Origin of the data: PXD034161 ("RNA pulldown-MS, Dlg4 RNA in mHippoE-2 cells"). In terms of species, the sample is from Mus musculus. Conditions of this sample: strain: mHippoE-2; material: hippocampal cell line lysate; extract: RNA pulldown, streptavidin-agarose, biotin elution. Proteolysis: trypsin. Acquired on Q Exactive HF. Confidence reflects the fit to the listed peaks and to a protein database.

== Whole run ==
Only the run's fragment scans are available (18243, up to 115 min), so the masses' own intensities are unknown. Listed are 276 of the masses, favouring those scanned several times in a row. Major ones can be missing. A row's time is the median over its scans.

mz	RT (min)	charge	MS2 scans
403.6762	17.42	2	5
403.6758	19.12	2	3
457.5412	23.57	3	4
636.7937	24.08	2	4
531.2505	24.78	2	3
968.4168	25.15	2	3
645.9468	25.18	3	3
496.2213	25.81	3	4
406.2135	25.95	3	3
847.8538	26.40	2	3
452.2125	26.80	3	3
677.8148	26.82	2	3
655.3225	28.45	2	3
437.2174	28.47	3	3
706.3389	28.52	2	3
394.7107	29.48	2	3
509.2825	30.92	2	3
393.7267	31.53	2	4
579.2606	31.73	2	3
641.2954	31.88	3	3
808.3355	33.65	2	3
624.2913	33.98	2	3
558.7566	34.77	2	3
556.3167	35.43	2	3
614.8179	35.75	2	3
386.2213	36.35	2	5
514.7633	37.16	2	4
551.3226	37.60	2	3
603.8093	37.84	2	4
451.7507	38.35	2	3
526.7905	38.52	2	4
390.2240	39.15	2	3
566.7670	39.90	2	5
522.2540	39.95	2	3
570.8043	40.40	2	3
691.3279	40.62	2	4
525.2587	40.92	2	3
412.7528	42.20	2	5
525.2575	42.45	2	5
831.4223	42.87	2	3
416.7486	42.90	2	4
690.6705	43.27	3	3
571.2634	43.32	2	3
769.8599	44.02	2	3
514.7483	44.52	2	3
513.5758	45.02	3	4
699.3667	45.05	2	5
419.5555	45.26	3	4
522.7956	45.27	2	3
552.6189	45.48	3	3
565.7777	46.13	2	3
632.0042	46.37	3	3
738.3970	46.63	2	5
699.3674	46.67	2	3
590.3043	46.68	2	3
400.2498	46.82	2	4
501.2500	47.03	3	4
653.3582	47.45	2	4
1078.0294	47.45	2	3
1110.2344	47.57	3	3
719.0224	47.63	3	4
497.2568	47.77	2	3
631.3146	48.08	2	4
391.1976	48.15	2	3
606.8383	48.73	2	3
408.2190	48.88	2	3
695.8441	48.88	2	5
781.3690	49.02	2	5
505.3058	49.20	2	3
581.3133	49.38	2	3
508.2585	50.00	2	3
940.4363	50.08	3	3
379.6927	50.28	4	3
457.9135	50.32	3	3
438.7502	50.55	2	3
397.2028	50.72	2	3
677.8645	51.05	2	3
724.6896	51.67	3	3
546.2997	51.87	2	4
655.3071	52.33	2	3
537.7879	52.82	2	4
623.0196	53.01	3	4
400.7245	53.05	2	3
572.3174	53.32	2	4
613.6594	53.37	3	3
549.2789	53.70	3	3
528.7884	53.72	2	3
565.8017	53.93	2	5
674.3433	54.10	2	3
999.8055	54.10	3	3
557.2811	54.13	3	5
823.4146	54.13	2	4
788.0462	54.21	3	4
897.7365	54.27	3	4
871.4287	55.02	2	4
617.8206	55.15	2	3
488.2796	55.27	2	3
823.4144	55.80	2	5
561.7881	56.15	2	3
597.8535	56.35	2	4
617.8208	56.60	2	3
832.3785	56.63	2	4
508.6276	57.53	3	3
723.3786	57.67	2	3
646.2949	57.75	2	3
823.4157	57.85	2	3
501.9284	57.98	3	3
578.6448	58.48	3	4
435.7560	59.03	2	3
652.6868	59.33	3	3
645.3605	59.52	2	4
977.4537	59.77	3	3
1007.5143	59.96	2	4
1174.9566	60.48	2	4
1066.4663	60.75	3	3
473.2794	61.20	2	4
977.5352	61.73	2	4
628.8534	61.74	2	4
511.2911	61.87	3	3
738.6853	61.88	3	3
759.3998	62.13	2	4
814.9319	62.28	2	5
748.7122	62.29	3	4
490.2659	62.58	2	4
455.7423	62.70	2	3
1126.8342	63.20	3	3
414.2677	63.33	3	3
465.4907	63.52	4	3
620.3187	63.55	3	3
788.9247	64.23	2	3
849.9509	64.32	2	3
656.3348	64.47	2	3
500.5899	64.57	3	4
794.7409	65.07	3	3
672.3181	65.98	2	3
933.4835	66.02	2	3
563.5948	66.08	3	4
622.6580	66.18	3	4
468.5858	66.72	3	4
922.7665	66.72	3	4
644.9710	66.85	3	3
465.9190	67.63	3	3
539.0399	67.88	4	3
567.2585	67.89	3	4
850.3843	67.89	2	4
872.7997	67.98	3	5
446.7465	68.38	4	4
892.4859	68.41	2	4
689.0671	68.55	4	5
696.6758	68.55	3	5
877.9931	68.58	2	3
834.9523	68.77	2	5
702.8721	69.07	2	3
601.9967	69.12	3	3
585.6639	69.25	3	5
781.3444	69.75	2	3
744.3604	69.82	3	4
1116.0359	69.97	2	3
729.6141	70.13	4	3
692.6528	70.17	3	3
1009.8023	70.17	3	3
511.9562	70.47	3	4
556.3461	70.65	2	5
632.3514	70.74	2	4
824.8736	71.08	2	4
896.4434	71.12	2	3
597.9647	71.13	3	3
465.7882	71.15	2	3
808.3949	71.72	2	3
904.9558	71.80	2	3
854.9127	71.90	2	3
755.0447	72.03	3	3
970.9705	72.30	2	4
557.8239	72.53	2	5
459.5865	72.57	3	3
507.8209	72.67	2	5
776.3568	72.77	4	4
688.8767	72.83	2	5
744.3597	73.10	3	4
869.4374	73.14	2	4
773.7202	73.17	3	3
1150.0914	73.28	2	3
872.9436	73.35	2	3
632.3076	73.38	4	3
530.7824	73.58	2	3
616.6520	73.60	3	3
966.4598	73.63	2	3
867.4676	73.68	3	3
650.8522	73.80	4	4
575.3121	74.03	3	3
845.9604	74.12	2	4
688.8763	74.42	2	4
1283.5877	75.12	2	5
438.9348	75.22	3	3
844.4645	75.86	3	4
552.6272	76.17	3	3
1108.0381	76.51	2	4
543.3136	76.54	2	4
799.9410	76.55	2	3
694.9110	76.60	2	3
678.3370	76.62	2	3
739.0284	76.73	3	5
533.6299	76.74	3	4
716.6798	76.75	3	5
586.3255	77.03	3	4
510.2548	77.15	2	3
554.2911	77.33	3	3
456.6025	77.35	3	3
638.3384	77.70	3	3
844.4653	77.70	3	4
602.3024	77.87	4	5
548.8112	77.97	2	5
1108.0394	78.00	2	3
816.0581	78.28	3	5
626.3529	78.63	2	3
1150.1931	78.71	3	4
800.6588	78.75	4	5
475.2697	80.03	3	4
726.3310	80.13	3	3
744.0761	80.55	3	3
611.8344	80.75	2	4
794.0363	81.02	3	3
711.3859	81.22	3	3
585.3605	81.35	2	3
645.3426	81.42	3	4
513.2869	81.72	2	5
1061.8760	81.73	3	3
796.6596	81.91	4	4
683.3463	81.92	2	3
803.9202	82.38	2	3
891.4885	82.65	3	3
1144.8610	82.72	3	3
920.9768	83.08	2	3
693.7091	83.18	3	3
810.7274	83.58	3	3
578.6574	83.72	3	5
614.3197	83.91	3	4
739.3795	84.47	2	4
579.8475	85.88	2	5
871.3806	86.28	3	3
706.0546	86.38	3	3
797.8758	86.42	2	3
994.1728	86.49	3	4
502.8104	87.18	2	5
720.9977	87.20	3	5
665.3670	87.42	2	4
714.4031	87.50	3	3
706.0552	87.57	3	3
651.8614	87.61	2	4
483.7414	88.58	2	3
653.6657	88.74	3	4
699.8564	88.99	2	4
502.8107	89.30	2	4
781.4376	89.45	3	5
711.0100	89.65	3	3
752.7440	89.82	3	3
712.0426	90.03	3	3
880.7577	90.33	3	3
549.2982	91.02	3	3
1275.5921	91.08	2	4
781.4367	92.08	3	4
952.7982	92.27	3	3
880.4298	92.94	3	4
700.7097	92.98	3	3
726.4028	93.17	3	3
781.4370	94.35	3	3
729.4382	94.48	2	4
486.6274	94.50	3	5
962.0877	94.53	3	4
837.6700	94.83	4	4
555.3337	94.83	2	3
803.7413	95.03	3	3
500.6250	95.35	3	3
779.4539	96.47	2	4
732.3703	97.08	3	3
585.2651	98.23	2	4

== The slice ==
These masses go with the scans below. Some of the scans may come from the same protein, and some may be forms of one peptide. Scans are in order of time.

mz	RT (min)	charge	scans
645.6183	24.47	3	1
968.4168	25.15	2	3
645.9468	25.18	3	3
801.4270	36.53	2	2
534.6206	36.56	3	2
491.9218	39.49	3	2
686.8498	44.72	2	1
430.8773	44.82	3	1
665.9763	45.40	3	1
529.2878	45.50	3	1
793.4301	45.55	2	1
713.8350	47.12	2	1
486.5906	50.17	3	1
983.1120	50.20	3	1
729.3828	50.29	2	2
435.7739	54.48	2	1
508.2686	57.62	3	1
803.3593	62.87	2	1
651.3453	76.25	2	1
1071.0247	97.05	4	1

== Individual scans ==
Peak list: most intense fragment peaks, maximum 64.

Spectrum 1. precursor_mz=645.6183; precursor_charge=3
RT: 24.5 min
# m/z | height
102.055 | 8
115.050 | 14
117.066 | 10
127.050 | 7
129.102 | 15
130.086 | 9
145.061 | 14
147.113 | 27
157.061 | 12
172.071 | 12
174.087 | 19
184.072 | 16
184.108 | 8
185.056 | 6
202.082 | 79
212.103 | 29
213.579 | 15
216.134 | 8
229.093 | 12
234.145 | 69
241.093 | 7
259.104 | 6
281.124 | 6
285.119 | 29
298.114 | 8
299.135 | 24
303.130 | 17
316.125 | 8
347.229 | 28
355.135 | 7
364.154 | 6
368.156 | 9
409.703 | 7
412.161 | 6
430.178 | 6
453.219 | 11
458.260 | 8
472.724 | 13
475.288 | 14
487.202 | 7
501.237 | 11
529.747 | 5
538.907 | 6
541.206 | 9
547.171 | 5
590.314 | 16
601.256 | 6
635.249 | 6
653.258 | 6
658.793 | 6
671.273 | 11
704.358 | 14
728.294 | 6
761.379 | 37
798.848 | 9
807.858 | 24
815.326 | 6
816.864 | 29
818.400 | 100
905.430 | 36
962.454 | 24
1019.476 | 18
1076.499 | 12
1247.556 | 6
Sequence: NSTPNSSGGGGGGSGGNDQLSK - confident, 99%
Protein: RNA-binding motif, single-stranded-interacting protein 2 (Rbms2, Q8VC70)
Matched peaks: internal GG 115.050, internal SG-CO 117.066, internal SG-H2O 127.050, y1-H2O+ 129.102, y1-NH3+ 130.086, internal SG 145.061, y1+ 147.113, internal GN 172.071, a2+ 174.087, b2-H2O+ 184.072, internal PN-CO 184.108, b2-NH3+ 185.056, b2+ 202.082, internal PN 212.103, y2-H2O+ 216.134, internal GGN 229.093, y2+ 234.145, internal SGGG 259.104, internal PNS-H2O 281.124, b3-H2O+ 285.119, internal PNS 299.135, b3+ 303.130, internal SGGN 316.125, y3+ 347.229, y8++ 409.703, y9++ 453.219, y4-NH3+ 458.260, y10-H2O++ 472.724, y4+ 475.288, y11-H2O++ 501.237, y12-H2O++ 529.747, y5+ 590.314, b6+ 601.256, y16-H2O++ 658.793, y6+ 704.358, y7+ 761.379, y19-H2O++ 807.858, y19++ 816.864, y8+ 818.400, y9+ 905.430, y10+ 962.454, y11+ 1019.476, y12+ 1076.499, y15+ 1247.556

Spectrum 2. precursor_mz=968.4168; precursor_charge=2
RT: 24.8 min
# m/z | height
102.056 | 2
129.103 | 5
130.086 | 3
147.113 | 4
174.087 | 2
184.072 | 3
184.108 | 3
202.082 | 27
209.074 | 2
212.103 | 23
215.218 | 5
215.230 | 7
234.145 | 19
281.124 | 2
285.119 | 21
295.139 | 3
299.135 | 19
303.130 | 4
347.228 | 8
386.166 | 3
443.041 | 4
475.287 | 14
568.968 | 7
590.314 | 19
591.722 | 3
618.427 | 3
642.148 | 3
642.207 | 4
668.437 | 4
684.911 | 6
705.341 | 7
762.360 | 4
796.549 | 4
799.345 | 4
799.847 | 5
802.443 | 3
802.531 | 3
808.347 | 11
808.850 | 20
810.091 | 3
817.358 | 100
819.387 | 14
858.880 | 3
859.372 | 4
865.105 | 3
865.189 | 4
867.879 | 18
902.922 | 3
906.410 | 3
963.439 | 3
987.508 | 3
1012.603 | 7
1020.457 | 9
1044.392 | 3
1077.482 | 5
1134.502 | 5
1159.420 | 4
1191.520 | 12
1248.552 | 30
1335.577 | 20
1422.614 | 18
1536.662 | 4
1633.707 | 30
Against scan 1, this peptide measures about 0.99 Da heavier. Shared peaks include scan 1's b2+, b3+, y1+, y2+, y3+, y4+ and y5+. Shifted by that mass: that scan's y6+ to 705.341, y7+ to 762.360, y8+ to 819.387, y9+ to 906.410, y10+ to 963.439.
Sequence: NSTPNSSGGGGGGSGGN[Deamidated]DQLSK - confident, 99%
Protein: RNA-binding motif, single-stranded-interacting protein 2 (Rbms2, Q8VC70)
Matched peaks: y1-H2O+ 129.103, y1-NH3+ 130.086, y1+ 147.113, a2+ 174.087, b2-H2O+ 184.072, internal PN-CO 184.108, b2+ 202.082, internal PN 212.103, y2+ 234.145, internal PNS-H2O 281.124, b3-H2O+ 285.119, internal PNS 299.135, b3+ 303.130, y3+ 347.228, internal PNSS 386.166, y4+ 475.287, y5+ 590.314, y6+ 705.341, y7+ 762.360, y19-H2O++ 808.347, y19-NH3++ 808.850, y19++ 817.358, y8+ 819.387, y20-H2O++ 858.880, y20-NH3++ 859.372, y20++ 867.879, y9+ 906.410, y10+ 963.439, y11+ 1020.457, y12+ 1077.482, y13+ 1134.502, y14+ 1191.520, y15+ 1248.552, y16+ 1335.577, y17+ 1422.614, y18+ 1536.662, y19+ 1633.707

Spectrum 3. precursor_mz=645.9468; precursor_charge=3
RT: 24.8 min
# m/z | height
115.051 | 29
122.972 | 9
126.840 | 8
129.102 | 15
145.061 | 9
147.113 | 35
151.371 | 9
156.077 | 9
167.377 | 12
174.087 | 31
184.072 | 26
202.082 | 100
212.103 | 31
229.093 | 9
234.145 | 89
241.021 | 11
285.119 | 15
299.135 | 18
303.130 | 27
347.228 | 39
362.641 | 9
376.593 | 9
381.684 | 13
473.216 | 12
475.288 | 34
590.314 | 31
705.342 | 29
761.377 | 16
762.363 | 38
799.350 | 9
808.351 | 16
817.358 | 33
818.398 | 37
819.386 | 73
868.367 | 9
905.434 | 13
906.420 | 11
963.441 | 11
Same neutral mass as scan 2, in a different charge state and at about the same time. Recurring here: scan 2's y4+, y5+, y6+, y7+, y8+, y9+, y10+ and y19++.
Sequence: NSTPNSSGGGGGGSGGN[Deamidated]DQLSK - probable, 90%; or NSTPN[Deamidated]SSGGGGGGSGGNDQLSK - unlikely, 5%
Protein: RNA-binding motif, single-stranded-interacting protein 2 (Rbms2, Q8VC70)
Matched peaks for the leading candidate: internal GG 115.051, y1-H2O+ 129.102, internal SG 145.061, y1+ 147.113, a2+ 174.087, b2-H2O+ 184.072, b2+ 202.082, internal PN 212.103, internal GGGG 229.093, y2+ 234.145, b3-H2O+ 285.119, internal PNS 299.135, b3+ 303.130, y3+ 347.228, y7++ 381.684, y10-H2O++ 473.216, y4+ 475.288, y5+ 590.314, y6+ 705.342, y7+ 762.363, y19-H2O++ 808.351, y19++ 817.358, y8+ 819.386, y9+ 906.420, y10+ 963.441

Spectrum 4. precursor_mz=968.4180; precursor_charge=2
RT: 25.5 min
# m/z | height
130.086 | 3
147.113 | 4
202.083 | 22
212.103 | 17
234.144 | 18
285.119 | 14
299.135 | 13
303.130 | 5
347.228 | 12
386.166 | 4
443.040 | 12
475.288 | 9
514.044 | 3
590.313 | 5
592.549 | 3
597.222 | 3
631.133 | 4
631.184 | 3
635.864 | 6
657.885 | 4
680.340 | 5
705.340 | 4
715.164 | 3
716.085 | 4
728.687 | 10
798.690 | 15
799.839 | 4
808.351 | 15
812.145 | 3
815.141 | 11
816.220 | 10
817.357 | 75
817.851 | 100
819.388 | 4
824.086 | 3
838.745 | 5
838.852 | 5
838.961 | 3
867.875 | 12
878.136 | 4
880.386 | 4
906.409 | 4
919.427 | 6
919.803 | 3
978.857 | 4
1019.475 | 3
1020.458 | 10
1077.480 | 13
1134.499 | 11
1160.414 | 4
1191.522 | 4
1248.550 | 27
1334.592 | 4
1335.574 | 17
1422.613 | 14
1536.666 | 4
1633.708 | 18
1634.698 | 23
The same precursor as scan 2. The peaks in common include scan 2's y14+, y15+, y16+, y17+, y18+, y19+, y19++ and y20++.
Sequence: NSTPNSSGGGGGGSGGN[Deamidated]DQLSK - confident, 99%
Protein: RNA-binding motif, single-stranded-interacting protein 2 (Rbms2, Q8VC70)
Matched peaks: y1-NH3+ 130.086, y1+ 147.113, b2+ 202.083, internal PN 212.103, y2+ 234.144, b3-H2O+ 285.119, internal PNS 299.135, b3+ 303.130, y3+ 347.228, internal PNSS 386.166, y4+ 475.288, y5+ 590.313, y6+ 705.340, y19-H2O++ 808.351, y19++ 817.357, y19++ M+1 817.851, y8+ 819.388, y20++ 867.875, y9+ 906.409, y11+ 1020.458, y12+ 1077.480, y13+ 1134.499, y14+ 1191.522, y15+ 1248.550, y16+ 1335.574, y17+ 1422.613, y18+ 1536.666, y19+ 1633.708, y19+ M+1 1634.698

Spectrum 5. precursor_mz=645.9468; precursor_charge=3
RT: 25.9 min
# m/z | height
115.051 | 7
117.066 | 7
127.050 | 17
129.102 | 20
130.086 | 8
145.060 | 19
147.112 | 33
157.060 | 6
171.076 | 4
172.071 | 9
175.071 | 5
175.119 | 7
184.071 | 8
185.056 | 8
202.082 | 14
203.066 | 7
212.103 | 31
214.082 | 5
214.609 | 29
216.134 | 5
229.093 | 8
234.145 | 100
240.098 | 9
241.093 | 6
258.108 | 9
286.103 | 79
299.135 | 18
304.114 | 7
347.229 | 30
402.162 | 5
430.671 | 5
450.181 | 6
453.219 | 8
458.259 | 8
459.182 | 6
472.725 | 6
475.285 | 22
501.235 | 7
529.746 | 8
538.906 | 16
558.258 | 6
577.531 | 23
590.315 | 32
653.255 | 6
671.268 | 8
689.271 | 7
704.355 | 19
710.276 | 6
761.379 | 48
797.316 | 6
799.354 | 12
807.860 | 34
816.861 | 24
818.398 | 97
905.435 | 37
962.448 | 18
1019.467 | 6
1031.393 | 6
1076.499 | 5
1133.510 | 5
The same precursor as scan 3. A modification may sit on another residue here, which would move the fragments between the two sites. Shared peaks include scan 3's y1+, y2+, y3+, y4+ and y5+.
Sequence: N[Deamidated]STPNSSGGGGGGSGGNDQLSK - probable, 95%
Protein: RNA-binding motif, single-stranded-interacting protein 2 (Rbms2, Q8VC70)
Matched peaks: internal GG 115.051, internal SG-CO 117.066, internal SG-H2O 127.050, y1-H2O+ 129.102, y1-NH3+ 130.086, internal SG 145.060, y1+ 147.112, internal GN 172.071, a2+ 175.071, internal NS-H2O 184.071, b2-H2O+ 185.056, internal NS 202.082, b2+ 203.066, internal PN 212.103, y2-H2O+ 216.134, internal GGN 229.093, y2+ 234.145, b3-H2O+ 286.103, internal PNS 299.135, b3+ 304.114, y3+ 347.229, y9++ 453.219, y4-NH3+ 458.259, y10-H2O++ 472.725, y4+ 475.285, y11-H2O++ 501.235, y12-H2O++ 529.746, y13-H2O++ 558.258, y5+ 590.315, b7-H2O+ 671.268, b7+ 689.271, y6+ 704.355, y7+ 761.379, y19-H2O++ 807.860, y19++ 816.861, y8+ 818.398, y9+ 905.435, y10+ 962.448, y11+ 1019.467, b13+ 1031.393, y12+ 1076.499, y13+ 1133.510

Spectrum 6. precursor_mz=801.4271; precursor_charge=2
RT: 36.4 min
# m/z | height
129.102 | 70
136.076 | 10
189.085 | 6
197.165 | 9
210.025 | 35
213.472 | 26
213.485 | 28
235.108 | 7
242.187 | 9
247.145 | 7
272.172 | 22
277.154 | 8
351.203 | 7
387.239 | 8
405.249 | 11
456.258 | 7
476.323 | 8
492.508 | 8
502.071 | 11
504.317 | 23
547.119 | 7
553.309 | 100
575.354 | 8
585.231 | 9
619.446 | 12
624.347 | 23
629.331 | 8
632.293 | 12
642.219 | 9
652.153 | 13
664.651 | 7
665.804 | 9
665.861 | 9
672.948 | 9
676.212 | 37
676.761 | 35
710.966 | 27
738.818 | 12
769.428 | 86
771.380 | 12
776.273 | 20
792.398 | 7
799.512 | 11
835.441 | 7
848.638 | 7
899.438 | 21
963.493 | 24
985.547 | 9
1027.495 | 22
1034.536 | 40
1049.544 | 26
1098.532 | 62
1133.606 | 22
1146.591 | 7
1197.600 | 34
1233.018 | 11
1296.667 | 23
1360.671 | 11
Sequence: KLYVAQQM[Oxidation]APPSPR - confident, 99%
Protein: RNA-binding motif, single-stranded-interacting protein 2 (Rbms2, Q8VC70)
Matched peaks: immonium Y 136.076, b2+ 242.187, y2+ 272.172, b3-H2O+ 387.239, b3+ 405.249, y4+ 456.258, a4+ 476.323, b4+ 504.317, y5+ 553.309, b5+ 575.354, y6+ 624.347, precursor-CH4SO++ 769.428, y7+ 771.380, y8-CH4SO+ 835.441, y8+ 899.438, y9-CH4SO+ 963.493, b9-CH4SO+ 985.547, y9+ 1027.495, y10-CH4SO+ 1034.536, b9+ 1049.544, y10+ 1098.532, y11-CH4SO+ 1133.606, b10+ 1146.591, y11+ 1197.600, y12-CH4SO+ 1296.667, y12+ 1360.671

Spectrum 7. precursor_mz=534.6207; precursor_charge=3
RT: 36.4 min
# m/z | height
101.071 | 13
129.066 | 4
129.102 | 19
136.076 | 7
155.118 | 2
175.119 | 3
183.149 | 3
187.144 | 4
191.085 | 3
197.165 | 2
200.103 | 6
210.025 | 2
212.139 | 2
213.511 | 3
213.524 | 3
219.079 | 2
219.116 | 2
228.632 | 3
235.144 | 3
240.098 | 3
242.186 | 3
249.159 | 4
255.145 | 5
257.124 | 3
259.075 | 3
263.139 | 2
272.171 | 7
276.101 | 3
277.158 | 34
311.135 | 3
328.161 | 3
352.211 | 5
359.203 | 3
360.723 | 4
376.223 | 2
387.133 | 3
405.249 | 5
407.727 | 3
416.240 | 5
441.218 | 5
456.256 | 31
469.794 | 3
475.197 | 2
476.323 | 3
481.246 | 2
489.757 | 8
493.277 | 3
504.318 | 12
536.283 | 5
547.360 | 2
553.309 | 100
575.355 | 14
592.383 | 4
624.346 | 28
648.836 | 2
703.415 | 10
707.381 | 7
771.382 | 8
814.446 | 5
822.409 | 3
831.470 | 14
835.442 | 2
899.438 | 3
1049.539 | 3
The same neutral mass as scan 6, in a different charge state and at about the same time. The peaks in common include scan 6's b5+, b9+, y2+, y4+, y5+, y6+, y7+ and y8+.
Sequence: KLYVAQQM[Oxidation]APPSPR - confident, 99%
Protein: RNA-binding motif, single-stranded-interacting protein 2 (Rbms2, Q8VC70)
Matched peaks: immonium Q 101.071, immonium Y 136.076, y1+ 175.119, internal M[Oxidation]A-CO 191.085, internal AQ 200.103, internal M[Oxidation]A 219.079, y4++ 228.632, internal YV-CO 235.144, b2+ 242.186, y2-NH3+ 255.145, internal QQ 257.124, internal YV 263.139, y2+ 272.171, internal QM[Oxidation] 276.101, y5++ 277.158, internal AQQ 328.161, b6++ 352.211, y3+ 359.203, internal LYV 376.223, b3+ 405.249, b7-NH3++ 407.727, b7++ 416.240, y8-H2O++ 441.218, y4+ 456.256, internal AQQM[Oxidation] 475.197, a4+ 476.323, b8-NH3++ 481.246, b8++ 489.757, b4+ 504.318, y5-NH3+ 536.283, a5+ 547.360, y5+ 553.309, b5+ 575.355, y6+ 624.346, b6+ 703.415, y7-CH4SO+ 707.381, y7+ 771.382, b7-NH3+ 814.446, b7+ 831.470, y8-CH4SO+ 835.442, y8+ 899.438, b9+ 1049.539

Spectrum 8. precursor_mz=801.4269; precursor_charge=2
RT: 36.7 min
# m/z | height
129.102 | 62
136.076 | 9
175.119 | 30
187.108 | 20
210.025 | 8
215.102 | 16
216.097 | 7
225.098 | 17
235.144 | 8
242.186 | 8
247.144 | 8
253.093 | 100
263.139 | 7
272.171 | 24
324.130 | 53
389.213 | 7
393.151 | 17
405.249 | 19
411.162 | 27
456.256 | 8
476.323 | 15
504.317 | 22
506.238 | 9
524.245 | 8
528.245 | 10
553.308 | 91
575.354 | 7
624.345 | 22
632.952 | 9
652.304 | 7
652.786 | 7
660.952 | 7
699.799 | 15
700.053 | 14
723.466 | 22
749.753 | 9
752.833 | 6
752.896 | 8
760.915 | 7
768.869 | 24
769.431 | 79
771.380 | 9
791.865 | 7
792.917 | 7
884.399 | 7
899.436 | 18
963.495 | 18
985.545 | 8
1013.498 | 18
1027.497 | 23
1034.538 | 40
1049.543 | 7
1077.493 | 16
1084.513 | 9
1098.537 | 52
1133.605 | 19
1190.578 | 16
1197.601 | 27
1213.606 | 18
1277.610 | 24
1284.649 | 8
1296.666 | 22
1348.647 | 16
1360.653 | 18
The same precursor as scan 6 and at about the same time. Recurring here: scan 6's y5+, y6+, y7+, y8+, y9+, y10+, y11+ and y12+.
Sequence: KLYVAQQM[Oxidation]APPSPR - confident, 99%
Protein: RNA-binding motif, single-stranded-interacting protein 2 (Rbms2, Q8VC70)
Matched peaks: immonium Y 136.076, y1+ 175.119, b2+ 242.186, y2+ 272.171, b3+ 405.249, y4+ 456.256, a4+ 476.323, b4+ 504.317, y5+ 553.308, b5+ 575.354, y6+ 624.345, precursor-CH4SO++ 769.431, y7+ 771.380, precursor-NH3++ 792.917, y8+ 899.436, y9-CH4SO+ 963.495, b9-CH4SO+ 985.545, y9+ 1027.497, y10-CH4SO+ 1034.538, b9+ 1049.543, y10+ 1098.537, y11-CH4SO+ 1133.605, y11+ 1197.601, y12-CH4SO+ 1296.666, y12+ 1360.653

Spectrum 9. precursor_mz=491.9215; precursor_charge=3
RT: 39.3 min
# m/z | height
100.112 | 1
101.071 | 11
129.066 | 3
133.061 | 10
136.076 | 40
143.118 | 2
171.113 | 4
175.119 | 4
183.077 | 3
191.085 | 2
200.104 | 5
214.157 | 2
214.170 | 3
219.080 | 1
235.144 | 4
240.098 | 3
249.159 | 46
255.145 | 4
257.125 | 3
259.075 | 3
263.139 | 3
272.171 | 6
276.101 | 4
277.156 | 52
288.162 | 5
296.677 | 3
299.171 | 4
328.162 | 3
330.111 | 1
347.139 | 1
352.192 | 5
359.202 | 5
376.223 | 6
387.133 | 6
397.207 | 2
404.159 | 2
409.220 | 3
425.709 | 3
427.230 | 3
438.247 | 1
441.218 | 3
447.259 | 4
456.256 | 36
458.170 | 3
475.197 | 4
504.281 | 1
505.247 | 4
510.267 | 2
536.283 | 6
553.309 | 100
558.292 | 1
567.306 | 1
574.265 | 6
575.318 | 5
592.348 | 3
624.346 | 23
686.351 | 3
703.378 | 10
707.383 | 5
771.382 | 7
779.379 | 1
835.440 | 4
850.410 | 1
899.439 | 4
Relative to scan 8, the neutral mass is about 128.10 Da lighter. Recurring here: scan 8's y1+, y2+, y4+, y5+, y6+, y7+ and y8+. Moved by the same mass: that scan's b3+ to 277.156 (b2+ here), b4+ to 376.223 (b3+ here), b5+ to 447.259 (b4+ here).
Sequence: LYVAQQM[Oxidation]APPSPR - confident, 99%
Protein: RNA-binding motif, single-stranded-interacting protein 2 (Rbms2, Q8VC70)
Matched peaks: immonium Q 101.071, immonium Y 136.076, internal VA-CO 143.118, internal VA 171.113, y1+ 175.119, internal M[Oxidation]A-CO 191.085, internal AQ 200.104, internal M[Oxidation]A 219.080, internal YV-CO 235.144, a2+ 249.159, y2-NH3+ 255.145, internal QQ 257.125, internal YV 263.139, y2+ 272.171, internal QM[Oxidation] 276.101, b2+ 277.156, internal VAQ 299.171, internal AQQ 328.162, internal QM[Oxidation]A 347.139, y3+ 359.202, b3+ 376.223, internal QQM[Oxidation] 404.159, internal VAQQ 427.230, y4-H2O+ 438.247, y8-H2O++ 441.218, b4+ 447.259, y4+ 456.256, internal AQQM[Oxidation] 475.197, y9-H2O++ 505.247, y5-NH3+ 536.283, y5+ 553.309, b5-NH3+ 558.292, b5+ 575.318, y6+ 624.346, b6-NH3+ 686.351, b6+ 703.378, y7-CH4SO+ 707.383, y7+ 771.382, y8-CH4SO+ 835.440, b7+ 850.410, y8+ 899.439

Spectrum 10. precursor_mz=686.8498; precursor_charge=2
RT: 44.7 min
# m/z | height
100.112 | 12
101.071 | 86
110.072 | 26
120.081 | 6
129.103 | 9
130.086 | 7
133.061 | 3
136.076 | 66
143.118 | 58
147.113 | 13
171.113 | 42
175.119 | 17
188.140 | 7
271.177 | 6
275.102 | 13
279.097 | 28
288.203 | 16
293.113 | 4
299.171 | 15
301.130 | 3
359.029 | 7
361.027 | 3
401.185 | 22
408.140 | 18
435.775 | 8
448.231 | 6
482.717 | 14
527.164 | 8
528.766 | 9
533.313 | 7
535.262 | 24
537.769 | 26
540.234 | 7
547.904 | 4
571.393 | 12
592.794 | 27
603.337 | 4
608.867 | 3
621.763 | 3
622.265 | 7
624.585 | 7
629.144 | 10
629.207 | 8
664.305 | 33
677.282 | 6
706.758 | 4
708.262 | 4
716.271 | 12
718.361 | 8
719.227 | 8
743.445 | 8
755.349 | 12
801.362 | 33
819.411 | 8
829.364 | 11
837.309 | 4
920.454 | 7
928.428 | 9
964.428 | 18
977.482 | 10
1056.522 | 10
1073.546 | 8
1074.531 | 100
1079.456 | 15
Sequence: GLQPGTTDQ[Deamidated]DLVK - probable, 95%
Protein: RNA-binding motif, single-stranded-interacting protein 2 (Rbms2, Q8VC70)
Matched peaks: immonium Q 101.071, y1-H2O+ 129.103, y1-NH3+ 130.086, a2+ 143.118, y1+ 147.113, b2+ 171.113, a3+ 271.177, b3+ 299.171, y10-H2O++ 528.766, y10++ 537.769, y11-H2O++ 592.794, y5+ 603.337, y6+ 718.361, y7+ 819.411, y8+ 920.454, y9+ 977.482, y10-H2O+ 1056.522, y10+ 1074.531

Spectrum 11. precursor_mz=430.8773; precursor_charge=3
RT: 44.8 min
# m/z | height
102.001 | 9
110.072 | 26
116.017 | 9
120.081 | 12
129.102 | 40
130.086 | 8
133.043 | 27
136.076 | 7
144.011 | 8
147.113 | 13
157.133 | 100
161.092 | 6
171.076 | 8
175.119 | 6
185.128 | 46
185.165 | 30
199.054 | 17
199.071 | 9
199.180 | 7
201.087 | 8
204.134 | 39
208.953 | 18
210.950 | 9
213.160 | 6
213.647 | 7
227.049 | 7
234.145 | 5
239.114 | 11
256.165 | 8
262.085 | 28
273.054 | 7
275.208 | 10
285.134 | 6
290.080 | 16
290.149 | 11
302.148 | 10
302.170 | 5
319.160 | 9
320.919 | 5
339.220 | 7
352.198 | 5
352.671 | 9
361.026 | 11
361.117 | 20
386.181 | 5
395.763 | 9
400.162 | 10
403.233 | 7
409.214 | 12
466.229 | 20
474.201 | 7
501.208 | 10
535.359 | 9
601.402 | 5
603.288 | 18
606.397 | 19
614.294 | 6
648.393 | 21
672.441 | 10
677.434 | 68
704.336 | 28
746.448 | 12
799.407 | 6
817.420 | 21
Sequence: C[Carbamidomethyl]EAIITHFN[Deamidated]GK - confident, 99%
Protein: RNA-binding motif, single-stranded-interacting protein 2 (Rbms2, Q8VC70)
Matched peaks: immonium H 110.072, immonium F 120.081, y1-H2O+ 129.102, y1-NH3+ 130.086, a1+ 133.043, y1+ 147.113, y2+ 204.134, a2+ 262.085, b2+ 290.080, y5++ 302.148, y3+ 319.160, internal ITH 352.198, y6++ 352.671, b3+ 361.117, internal THF 386.181, internal HFN[Deamidated] 400.162, y7++ 409.214, y4+ 466.229, b4+ 474.201, internal THFN[Deamidated] 501.208, y5+ 603.288, y6+ 704.336, y7-H2O+ 799.407, y7+ 817.420

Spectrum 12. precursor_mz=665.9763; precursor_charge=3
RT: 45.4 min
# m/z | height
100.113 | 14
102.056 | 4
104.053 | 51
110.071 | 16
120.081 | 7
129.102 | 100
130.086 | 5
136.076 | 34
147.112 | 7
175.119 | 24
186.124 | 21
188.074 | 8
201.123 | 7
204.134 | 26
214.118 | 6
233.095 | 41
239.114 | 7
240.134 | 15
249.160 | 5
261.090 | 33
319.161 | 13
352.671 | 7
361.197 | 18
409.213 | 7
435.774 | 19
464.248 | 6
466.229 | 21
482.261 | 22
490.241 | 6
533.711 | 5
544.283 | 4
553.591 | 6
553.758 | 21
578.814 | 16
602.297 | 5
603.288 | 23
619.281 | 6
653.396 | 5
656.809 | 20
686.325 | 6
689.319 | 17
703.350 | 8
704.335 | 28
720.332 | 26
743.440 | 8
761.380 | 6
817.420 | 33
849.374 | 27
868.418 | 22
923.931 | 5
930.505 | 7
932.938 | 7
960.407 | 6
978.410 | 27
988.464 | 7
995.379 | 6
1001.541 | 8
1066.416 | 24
Relative to scan 11, this peptide measures about 705.30 Da heavier. Shared peaks include scan 11's y2+, y3+, y4+, y5+, y6+, y6++, y7+ and y7++. Shifted by that mass: scan 11's b2+ to 995.379 (b8+ here), b3+ to 1066.416 (b9+ here).
Sequence: MESTEKC[Carbamidomethyl]EAIITHFN[Deamidated]GK - confident, 99%
Protein: RNA-binding motif, single-stranded-interacting protein 2 (Rbms2, Q8VC70)
Matched peaks: immonium E 102.056, immonium M 104.053, immonium H 110.071, immonium F 120.081, y1-H2O+ 129.102, y1-NH3+ 130.086, y1+ 147.112, y2-H2O+ 186.124, y2+ 204.134, a2+ 233.095, internal TH 239.114, b2+ 261.090, y3+ 319.161, y6++ 352.671, y7++ 409.213, y4+ 466.229, b9++ 533.711, y5+ 603.288, y6-H2O+ 686.325, y6+ 704.335, y7+ 817.420, y15++ 868.418, y16-H2O++ 923.931, y8+ 930.505, y16++ 932.938, b8+ 995.379, y9+ 1001.541, b9+ 1066.416

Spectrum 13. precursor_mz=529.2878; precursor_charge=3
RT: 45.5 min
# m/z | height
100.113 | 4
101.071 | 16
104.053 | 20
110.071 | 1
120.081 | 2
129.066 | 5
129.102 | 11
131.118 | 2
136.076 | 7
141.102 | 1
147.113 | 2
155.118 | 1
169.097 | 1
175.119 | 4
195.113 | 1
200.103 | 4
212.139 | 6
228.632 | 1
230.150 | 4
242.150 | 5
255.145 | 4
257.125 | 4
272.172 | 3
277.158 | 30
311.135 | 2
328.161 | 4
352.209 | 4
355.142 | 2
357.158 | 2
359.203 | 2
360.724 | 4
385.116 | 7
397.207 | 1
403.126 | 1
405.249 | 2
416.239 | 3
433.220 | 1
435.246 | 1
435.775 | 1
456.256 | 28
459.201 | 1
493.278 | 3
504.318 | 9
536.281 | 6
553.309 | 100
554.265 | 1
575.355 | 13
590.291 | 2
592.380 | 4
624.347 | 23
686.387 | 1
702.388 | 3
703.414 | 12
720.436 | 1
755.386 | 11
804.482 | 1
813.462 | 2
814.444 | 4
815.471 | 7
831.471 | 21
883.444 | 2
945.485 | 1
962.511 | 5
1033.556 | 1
Against scan 8, this peptide measures about 16.00 Da lighter. The peaks in common include that scan's b3+, b4+, b5+, y1+, y2+, y4+, y5+ and y6+. Moved by the same mass: scan 8's b9+ to 1033.556, y7+ to 755.386, y8+ to 883.444.
Sequence: KLYVAQQMAPPSPR - confident, 99%
Protein: RNA-binding motif, single-stranded-interacting protein 2 (Rbms2, Q8VC70)
Matched peaks: immonium Q 101.071, immonium M 104.053, immonium Y 136.076, internal AP-CO 141.102, internal AP 169.097, y1+ 175.119, internal PP 195.113, internal AQ 200.103, y4++ 228.632, y2-NH3+ 255.145, internal QQ 257.125, y2+ 272.172, y5++ 277.158, internal AQQ 328.161, b6++ 352.209, y3+ 359.203, b3+ 405.249, b7++ 416.239, y8-H2O++ 433.220, y4+ 456.256, internal AQQM 459.201, b4+ 504.318, y5-NH3+ 536.281, y5+ 553.309, b5+ 575.355, y6+ 624.347, b6-NH3+ 686.387, b6+ 703.414, y7+ 755.386, b7-H2O+ 813.462, b7-NH3+ 814.444, b7+ 831.471, y8+ 883.444, b8-NH3+ 945.485, b8+ 962.511, b9+ 1033.556

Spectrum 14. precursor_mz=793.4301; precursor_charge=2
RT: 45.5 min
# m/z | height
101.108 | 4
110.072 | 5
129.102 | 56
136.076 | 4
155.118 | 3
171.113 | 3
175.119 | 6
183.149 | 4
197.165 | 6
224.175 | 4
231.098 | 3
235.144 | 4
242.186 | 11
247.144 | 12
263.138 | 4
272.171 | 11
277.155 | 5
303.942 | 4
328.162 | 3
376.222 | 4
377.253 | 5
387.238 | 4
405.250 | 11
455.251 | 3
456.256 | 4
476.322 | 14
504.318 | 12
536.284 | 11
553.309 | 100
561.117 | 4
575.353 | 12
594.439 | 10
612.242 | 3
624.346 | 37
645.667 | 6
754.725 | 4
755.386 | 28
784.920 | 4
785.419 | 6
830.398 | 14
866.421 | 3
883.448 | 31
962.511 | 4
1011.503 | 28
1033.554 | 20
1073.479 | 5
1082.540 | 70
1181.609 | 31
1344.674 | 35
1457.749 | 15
The same neutral mass as scan 13, in a different charge state and at about the same time. Recurring here: that scan's b9+, y1+, y2+, y4+, y5+, y6+, y7+ and y8+.
Sequence: KLYVAQQMAPPSPR - confident, 99%
Protein: RNA-binding motif, single-stranded-interacting protein 2 (Rbms2, Q8VC70)
Matched peaks: a1+ 101.108, immonium Y 136.076, internal VA 171.113, y1+ 175.119, b2-H2O+ 224.175, internal YV-CO 235.144, b2+ 242.186, internal YV 263.138, y2+ 272.171, internal LY 277.155, internal AQQ 328.162, internal LYV 376.222, a3+ 377.253, b3-H2O+ 387.238, b3+ 405.250, y4+ 456.256, a4+ 476.322, b4+ 504.318, y5-NH3+ 536.284, y5+ 553.309, b5+ 575.353, y6+ 624.346, y7+ 755.386, precursor-NH3++ 784.920, precursor-NH3++ M+1 785.419, y8-NH3+ 866.421, y8+ 883.448, b8+ 962.511, y9+ 1011.503, b9+ 1033.554, y10+ 1082.540, y11+ 1181.609, y12+ 1344.674, y13+ 1457.749

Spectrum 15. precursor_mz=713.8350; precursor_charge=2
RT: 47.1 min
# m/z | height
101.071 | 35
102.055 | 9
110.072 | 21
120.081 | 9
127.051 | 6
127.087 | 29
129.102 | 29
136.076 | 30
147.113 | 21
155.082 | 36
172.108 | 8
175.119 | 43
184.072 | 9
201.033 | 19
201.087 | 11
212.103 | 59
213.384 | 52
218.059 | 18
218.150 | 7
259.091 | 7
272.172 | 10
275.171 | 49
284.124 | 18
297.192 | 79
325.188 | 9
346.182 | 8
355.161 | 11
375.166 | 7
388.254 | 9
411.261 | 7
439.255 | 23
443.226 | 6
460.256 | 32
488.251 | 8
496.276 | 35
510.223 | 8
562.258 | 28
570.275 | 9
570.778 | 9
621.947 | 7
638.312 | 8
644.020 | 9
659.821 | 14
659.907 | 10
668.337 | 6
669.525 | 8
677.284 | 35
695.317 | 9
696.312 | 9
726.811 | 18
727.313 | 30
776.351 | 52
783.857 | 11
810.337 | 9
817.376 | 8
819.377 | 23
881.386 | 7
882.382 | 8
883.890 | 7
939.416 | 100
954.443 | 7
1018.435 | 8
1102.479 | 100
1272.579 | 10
Sequence: GPGLYYVDSEGNR - confident, 99%
Protein: Proteasome subunit beta type-5 (Psmb5, O55234)
Matched peaks: immonium E 102.055, a2+ 127.087, immonium Y 136.076, b2+ 155.082, y1+ 175.119, b3+ 212.103, a4+ 297.192, b4+ 325.188, y3+ 346.182, a5+ 460.256, b5+ 488.251, y5+ 562.258, y6+ 677.284, y7+ 776.351, y8+ 939.416, y9+ 1102.479, y11+ 1272.579

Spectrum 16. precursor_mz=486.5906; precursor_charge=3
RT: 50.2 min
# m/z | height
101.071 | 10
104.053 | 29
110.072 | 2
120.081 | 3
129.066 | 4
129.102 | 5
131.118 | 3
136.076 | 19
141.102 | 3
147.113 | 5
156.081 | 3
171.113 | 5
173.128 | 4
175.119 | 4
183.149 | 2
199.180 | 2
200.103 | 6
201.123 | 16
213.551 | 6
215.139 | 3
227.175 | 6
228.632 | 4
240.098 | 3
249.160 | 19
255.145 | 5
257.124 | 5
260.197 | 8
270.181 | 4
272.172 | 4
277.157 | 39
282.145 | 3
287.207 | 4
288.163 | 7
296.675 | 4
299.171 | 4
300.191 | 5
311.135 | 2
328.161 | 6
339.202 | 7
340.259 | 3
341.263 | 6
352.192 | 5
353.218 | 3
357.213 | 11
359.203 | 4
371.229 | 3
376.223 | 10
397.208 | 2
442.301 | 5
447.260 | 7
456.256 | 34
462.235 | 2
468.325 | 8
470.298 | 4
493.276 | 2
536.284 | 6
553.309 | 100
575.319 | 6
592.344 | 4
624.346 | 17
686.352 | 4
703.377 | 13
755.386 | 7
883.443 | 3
Compared with scan 9, the neutral mass is about 15.99 Da lighter. Recurring here: scan 9's b5+, b6+, y1+, y2+, y3+, y4+, y5+ and y6+. Moved by the same mass: scan 9's y7+ to 755.386, y8+ to 883.443.
Sequence: LYVAQQMAPPSPR - confident, 99%
Protein: RNA-binding motif, single-stranded-interacting protein 2 (Rbms2, Q8VC70)
Matched peaks: immonium Q 101.071, immonium M 104.053, immonium Y 136.076, internal VA 171.113, y1+ 175.119, internal AQ 200.103, y4++ 228.632, a2+ 249.160, y2-NH3+ 255.145, internal QQ 257.124, y2+ 272.172, b2+ 277.157, internal PPS 282.145, internal VAQ 299.171, internal AQQ 328.161, y3+ 359.203, b3+ 376.223, b4+ 447.260, y4+ 456.256, internal YVAQ 462.235, y5-NH3+ 536.284, y5+ 553.309, b5+ 575.319, y6+ 624.346, b6-NH3+ 686.352, b6+ 703.377, y7+ 755.386, y8+ 883.443

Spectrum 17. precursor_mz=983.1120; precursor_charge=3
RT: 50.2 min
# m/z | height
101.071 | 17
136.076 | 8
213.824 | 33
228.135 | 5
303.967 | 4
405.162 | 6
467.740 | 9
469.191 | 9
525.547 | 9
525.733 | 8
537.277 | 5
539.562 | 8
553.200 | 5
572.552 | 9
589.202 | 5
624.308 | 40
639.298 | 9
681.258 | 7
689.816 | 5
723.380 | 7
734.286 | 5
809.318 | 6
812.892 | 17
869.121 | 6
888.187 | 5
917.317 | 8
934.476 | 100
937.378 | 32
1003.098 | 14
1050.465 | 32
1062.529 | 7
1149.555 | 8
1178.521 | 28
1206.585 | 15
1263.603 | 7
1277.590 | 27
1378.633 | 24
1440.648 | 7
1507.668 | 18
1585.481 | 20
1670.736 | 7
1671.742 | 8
Sequence: DHANDQQQIQVYEN[Deamidated]GGSQPNVSSQFR - confident, 98%
Protein: Testis-expressed protein 10 (Tex10, Q3URQ0)
Matched peaks: immonium Q 101.071, immonium Y 136.076, internal QV 228.135, b7++ 405.162, y8++ 467.740, b8++ 469.191, b9++ 525.733, y4+ 537.277, b5+ 553.200, y5+ 624.308, b11++ 639.298, b6+ 681.258, y13++ 689.816, y6+ 723.380, b7+ 809.318, y8+ 934.476, b8+ 937.378, b9+ 1050.465, y9+ 1062.529, y10+ 1149.555, b10+ 1178.521, y11+ 1206.585, y12+ 1263.603, b11+ 1277.590, y13+ 1378.633, b12+ 1440.648, y14+ 1507.668, y15+ 1670.736, y15+ M+1 1671.742

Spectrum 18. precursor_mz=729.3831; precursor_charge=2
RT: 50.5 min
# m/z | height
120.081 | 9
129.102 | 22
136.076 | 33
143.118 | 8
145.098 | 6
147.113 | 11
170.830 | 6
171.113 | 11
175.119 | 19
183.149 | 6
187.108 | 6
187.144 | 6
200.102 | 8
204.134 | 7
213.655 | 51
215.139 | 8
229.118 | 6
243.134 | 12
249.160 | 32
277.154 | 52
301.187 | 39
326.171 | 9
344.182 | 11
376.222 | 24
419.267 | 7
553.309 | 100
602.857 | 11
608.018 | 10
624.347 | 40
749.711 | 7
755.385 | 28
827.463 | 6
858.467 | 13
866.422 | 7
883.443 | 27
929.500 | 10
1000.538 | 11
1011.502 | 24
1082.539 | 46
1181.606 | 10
The same neutral mass as scan 16, in a different charge state and at about the same time. Recurring here: that scan's b2+, b3+, y1+, y5+, y6+, y7+ and y8+.
Sequence: LYVAQQMAPPSPR - confident, 99%
Protein: RNA-binding motif, single-stranded-interacting protein 2 (Rbms2, Q8VC70)
Matched peaks: immonium Y 136.076, internal VA-CO 143.118, internal VA 171.113, y1+ 175.119, internal AQ 200.102, a2+ 249.160, b2+ 277.154, b3+ 376.222, y5+ 553.309, y6+ 624.347, y7+ 755.385, y8-NH3+ 866.422, y8+ 883.443, y9+ 1011.502, y10+ 1082.539, y11+ 1181.606

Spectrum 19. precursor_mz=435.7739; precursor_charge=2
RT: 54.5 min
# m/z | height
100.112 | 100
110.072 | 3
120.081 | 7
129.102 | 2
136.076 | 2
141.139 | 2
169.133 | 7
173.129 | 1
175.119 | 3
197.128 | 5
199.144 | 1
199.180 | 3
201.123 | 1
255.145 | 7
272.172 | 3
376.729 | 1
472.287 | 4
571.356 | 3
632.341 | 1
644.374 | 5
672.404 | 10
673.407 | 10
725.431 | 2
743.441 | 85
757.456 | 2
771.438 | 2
Sequence: ILNIIER - unlikely, 25%; or LINILER - unlikely, 25%; or ILNILER - unlikely, 25%; or none of these - unlikely, 25%
Protein: DNA excision repair protein ERCC-6-like (Ercc6l, Q8BHK9), if the peptide is right
Matched peaks for the leading candidate: y1+ 175.119, a2+ 199.180, y5+ 644.374, y6+ 757.456

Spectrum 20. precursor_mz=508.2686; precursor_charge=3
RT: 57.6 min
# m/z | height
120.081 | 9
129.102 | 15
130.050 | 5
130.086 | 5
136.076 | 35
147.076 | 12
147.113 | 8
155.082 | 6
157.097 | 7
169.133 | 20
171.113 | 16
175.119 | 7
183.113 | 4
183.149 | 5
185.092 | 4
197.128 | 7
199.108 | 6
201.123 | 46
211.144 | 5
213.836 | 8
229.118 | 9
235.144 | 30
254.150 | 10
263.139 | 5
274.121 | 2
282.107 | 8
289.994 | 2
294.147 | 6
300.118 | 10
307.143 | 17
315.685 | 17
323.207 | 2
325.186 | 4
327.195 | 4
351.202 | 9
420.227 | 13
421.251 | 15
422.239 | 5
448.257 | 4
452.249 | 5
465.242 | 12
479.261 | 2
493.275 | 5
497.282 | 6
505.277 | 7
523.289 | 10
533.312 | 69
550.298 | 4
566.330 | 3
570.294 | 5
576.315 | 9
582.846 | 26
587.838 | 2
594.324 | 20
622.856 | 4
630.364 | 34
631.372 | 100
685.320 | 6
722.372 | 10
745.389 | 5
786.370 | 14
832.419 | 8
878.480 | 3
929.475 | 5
Sequence: TPPGVAAPSDPLLC[Carbamidomethyl]K - confident, 99%
Protein: RNA-binding motif, single-stranded-interacting protein 2 (Rbms2, Q8VC70)
Matched peaks: y1-H2O+ 129.102, y1-NH3+ 130.086, y1+ 147.113, a2+ 171.113, b2+ 199.108, internal PGV 254.150, internal PSD-H2O 282.107, internal PSD 300.118, y2+ 307.143, y5++ 315.685, internal PGVA 325.186, internal PPGV 351.202, y3+ 420.227, internal PPGVA 422.239, b5+ 452.249, y8++ 465.242, internal PPGVAA 493.275, b6-H2O+ 505.277, b6+ 523.289, y4+ 533.312, a7+ 566.330, b7-H2O+ 576.315, b7+ 594.324, y5+ 630.364, y6+ 745.389, y7+ 832.419, y8+ 929.475

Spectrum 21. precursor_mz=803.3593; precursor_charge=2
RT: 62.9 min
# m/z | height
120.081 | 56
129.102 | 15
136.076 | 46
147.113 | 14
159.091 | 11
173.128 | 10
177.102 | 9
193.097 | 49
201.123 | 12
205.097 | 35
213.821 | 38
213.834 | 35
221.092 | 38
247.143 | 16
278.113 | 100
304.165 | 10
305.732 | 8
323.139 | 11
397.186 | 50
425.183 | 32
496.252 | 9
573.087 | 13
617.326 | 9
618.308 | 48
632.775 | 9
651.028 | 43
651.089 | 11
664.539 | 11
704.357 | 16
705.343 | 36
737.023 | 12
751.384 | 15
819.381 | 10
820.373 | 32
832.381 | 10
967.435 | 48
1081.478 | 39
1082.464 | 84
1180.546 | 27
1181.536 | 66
Sequence: GYGFVDFDSPSSAQ[Deamidated]K - probable, 95%
Protein: RNA-binding motif, single-stranded-interacting protein 2 (Rbms2, Q8VC70)
Matched peaks: immonium F 120.081, y1-H2O+ 129.102, immonium Y 136.076, y1+ 147.113, internal GF-CO 177.102, a2+ 193.097, internal GF 205.097, b2+ 221.092, internal FV 247.143, b3+ 278.113, internal GFV 304.165, a4+ 397.186, b4+ 425.183, y6+ 618.308, y7+ 705.343, y8+ 820.373, y9+ 967.435, y10+ 1082.464, y11+ 1181.536

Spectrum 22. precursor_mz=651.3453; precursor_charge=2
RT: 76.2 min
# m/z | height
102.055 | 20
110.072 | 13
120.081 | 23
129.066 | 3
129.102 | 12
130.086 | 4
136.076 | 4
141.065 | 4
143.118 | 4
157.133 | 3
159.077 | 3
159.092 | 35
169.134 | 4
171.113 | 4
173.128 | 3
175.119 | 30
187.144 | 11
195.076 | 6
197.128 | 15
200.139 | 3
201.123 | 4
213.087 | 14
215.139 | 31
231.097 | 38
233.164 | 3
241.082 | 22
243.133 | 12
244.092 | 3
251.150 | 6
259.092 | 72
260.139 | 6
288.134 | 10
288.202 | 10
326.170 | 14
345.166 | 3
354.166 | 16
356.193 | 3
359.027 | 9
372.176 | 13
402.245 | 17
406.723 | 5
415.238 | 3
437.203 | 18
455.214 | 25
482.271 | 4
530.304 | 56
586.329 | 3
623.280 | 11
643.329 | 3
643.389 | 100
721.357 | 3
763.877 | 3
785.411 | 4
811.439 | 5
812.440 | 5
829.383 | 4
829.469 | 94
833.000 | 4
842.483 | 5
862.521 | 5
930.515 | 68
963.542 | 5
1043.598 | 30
Sequence: EELTWLQNLR - confident, 99%
Protein: Testis-expressed protein 10 (Tex10, Q3URQ0)
Matched peaks: a1+ 102.055, immonium W 159.092, y1+ 175.119, internal LT-CO 187.144, internal LT-H2O 197.128, internal LT 215.139, a2+ 231.097, b2-H2O+ 241.082, internal EL 243.133, b2+ 259.092, internal TW-CO 260.139, internal TW 288.134, y2+ 288.202, b3-H2O+ 354.166, internal LQN 356.193, b3+ 372.176, y3+ 402.245, y6-NH3++ 406.723, y6++ 415.238, b4-H2O+ 455.214, y4+ 530.304, y5+ 643.389, y6-NH3+ 812.440, y6+ 829.469, y7+ 930.515, y8+ 1043.598

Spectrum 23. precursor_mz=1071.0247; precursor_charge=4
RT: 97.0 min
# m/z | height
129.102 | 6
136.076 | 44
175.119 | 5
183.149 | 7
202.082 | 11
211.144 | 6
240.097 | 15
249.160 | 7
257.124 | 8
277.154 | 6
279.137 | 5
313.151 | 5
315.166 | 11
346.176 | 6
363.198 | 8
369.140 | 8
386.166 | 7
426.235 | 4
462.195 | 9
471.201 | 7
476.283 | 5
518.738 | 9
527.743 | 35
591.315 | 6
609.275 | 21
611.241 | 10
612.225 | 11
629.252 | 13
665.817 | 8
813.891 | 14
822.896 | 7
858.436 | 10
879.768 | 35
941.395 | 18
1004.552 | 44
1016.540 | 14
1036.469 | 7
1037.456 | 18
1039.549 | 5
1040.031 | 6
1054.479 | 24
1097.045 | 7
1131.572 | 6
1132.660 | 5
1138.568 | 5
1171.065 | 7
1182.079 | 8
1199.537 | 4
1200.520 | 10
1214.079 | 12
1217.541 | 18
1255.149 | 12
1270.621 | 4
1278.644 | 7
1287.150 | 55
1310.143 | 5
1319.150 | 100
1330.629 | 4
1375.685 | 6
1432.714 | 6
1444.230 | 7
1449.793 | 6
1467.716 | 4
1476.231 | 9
Sequence: QQEQDPTNLYISNLPLSM[Oxidation]DEQELEGM[Oxidation]LKPFGQVISTR - confident, 99%
Protein: RNA-binding motif, single-stranded-interacting protein 2 (Rbms2, Q8VC70)
Matched peaks: immonium Y 136.076, y1+ 175.119, internal LP-CO 183.149, internal SN 202.082, internal LP 211.144, b2-NH3+ 240.097, internal LY-CO 249.160, b2+ 257.124, internal LY 277.154, internal PTN 313.151, internal ISN 315.166, y3-NH3+ 346.176, y3+ 363.198, b3-NH3+ 369.140, b3+ 386.166, internal PTNL 426.235, y4+ 476.283, b5-H2O+ 611.241, b5-NH3+ 612.225, b5+ 629.252, y23+++ 879.768, b8+ 941.395, y9+ 1004.552, b9-H2O+ 1036.469, b9-NH3+ 1037.456, b9+ 1054.479, y19++ 1097.045, y21-CH4SO++ 1182.079, b10-H2O+ 1199.537, b10-NH3+ 1200.520, y21++ 1214.079, b10+ 1217.541, y22++ 1270.621, y23-CH4SO++ 1287.150, y23-H2O++ 1310.143, y23++ 1319.150, b11+ 1330.629, y24++ 1375.685, y25++ 1432.714, y26-CH4SO++ 1444.230, y13+ 1449.793, y26-NH3++ 1467.716, y26++ 1476.231

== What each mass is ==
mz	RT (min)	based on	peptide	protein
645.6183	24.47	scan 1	NSTPNSSGGGGGGSGGNDQLSK	Rbms2
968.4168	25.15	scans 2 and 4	NSTPNSSGGGGGGSGGN[Deamidated]DQLSK	Rbms2
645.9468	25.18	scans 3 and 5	N[Deamidated]STPNSSGGGGGGSGGNDQLSK	Rbms2
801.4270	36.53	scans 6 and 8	KLYVAQQM[Oxidation]APPSPR	Rbms2
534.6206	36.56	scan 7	KLYVAQQM[Oxidation]APPSPR	Rbms2
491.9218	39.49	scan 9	LYVAQQM[Oxidation]APPSPR	Rbms2
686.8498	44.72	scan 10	GLQPGTTDQ[Deamidated]DLVK	Rbms2
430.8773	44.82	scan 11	C[Carbamidomethyl]EAIITHFN[Deamidated]GK	Rbms2
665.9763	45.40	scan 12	MESTEKC[Carbamidomethyl]EAIITHFN[Deamidated]GK	Rbms2
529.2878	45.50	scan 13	KLYVAQQMAPPSPR	Rbms2
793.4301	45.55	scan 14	KLYVAQQMAPPSPR	Rbms2
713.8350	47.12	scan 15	GPGLYYVDSEGNR	Psmb5
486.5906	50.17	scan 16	LYVAQQMAPPSPR	Rbms2
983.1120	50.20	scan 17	DHANDQQQIQVYEN[Deamidated]GGSQPNVSSQFR	Tex10
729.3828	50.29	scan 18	LYVAQQMAPPSPR	Rbms2
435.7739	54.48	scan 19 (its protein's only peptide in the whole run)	ILNIIER (only a guess)	Ercc6l, if the peptide is right (rests on one peptide)
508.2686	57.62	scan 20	TPPGVAAPSDPLLC[Carbamidomethyl]K	Rbms2
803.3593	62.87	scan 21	GYGFVDFDSPSSAQ[Deamidated]K	Rbms2
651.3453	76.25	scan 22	EELTWLQNLR	Tex10
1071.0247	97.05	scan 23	QQEQDPTNLYISNLPLSM[Oxidation]DEQELEGM[Oxidation]LKPFGQVISTR	Rbms2

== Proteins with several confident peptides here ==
- Scans 1, 2, 3, 4, 5, 6, 7, 8, 9, 10, 11, 12, 13, 14, 16, 18, 20, 21 and 23: 9 peptides of RNA-binding motif, single-stranded-interacting protein 2 (Rbms2, Q8VC70). These scans cover residues 22-57, 64-76, 100-114, 131-167, 184-200 and 204-218 of its 383 residues.
- Scans 17 and 22: 2 peptides of Testis-expressed protein 10 (Tex10, Q3URQ0). These scans cover residues 271-296 and 693-702 of its 928 residues.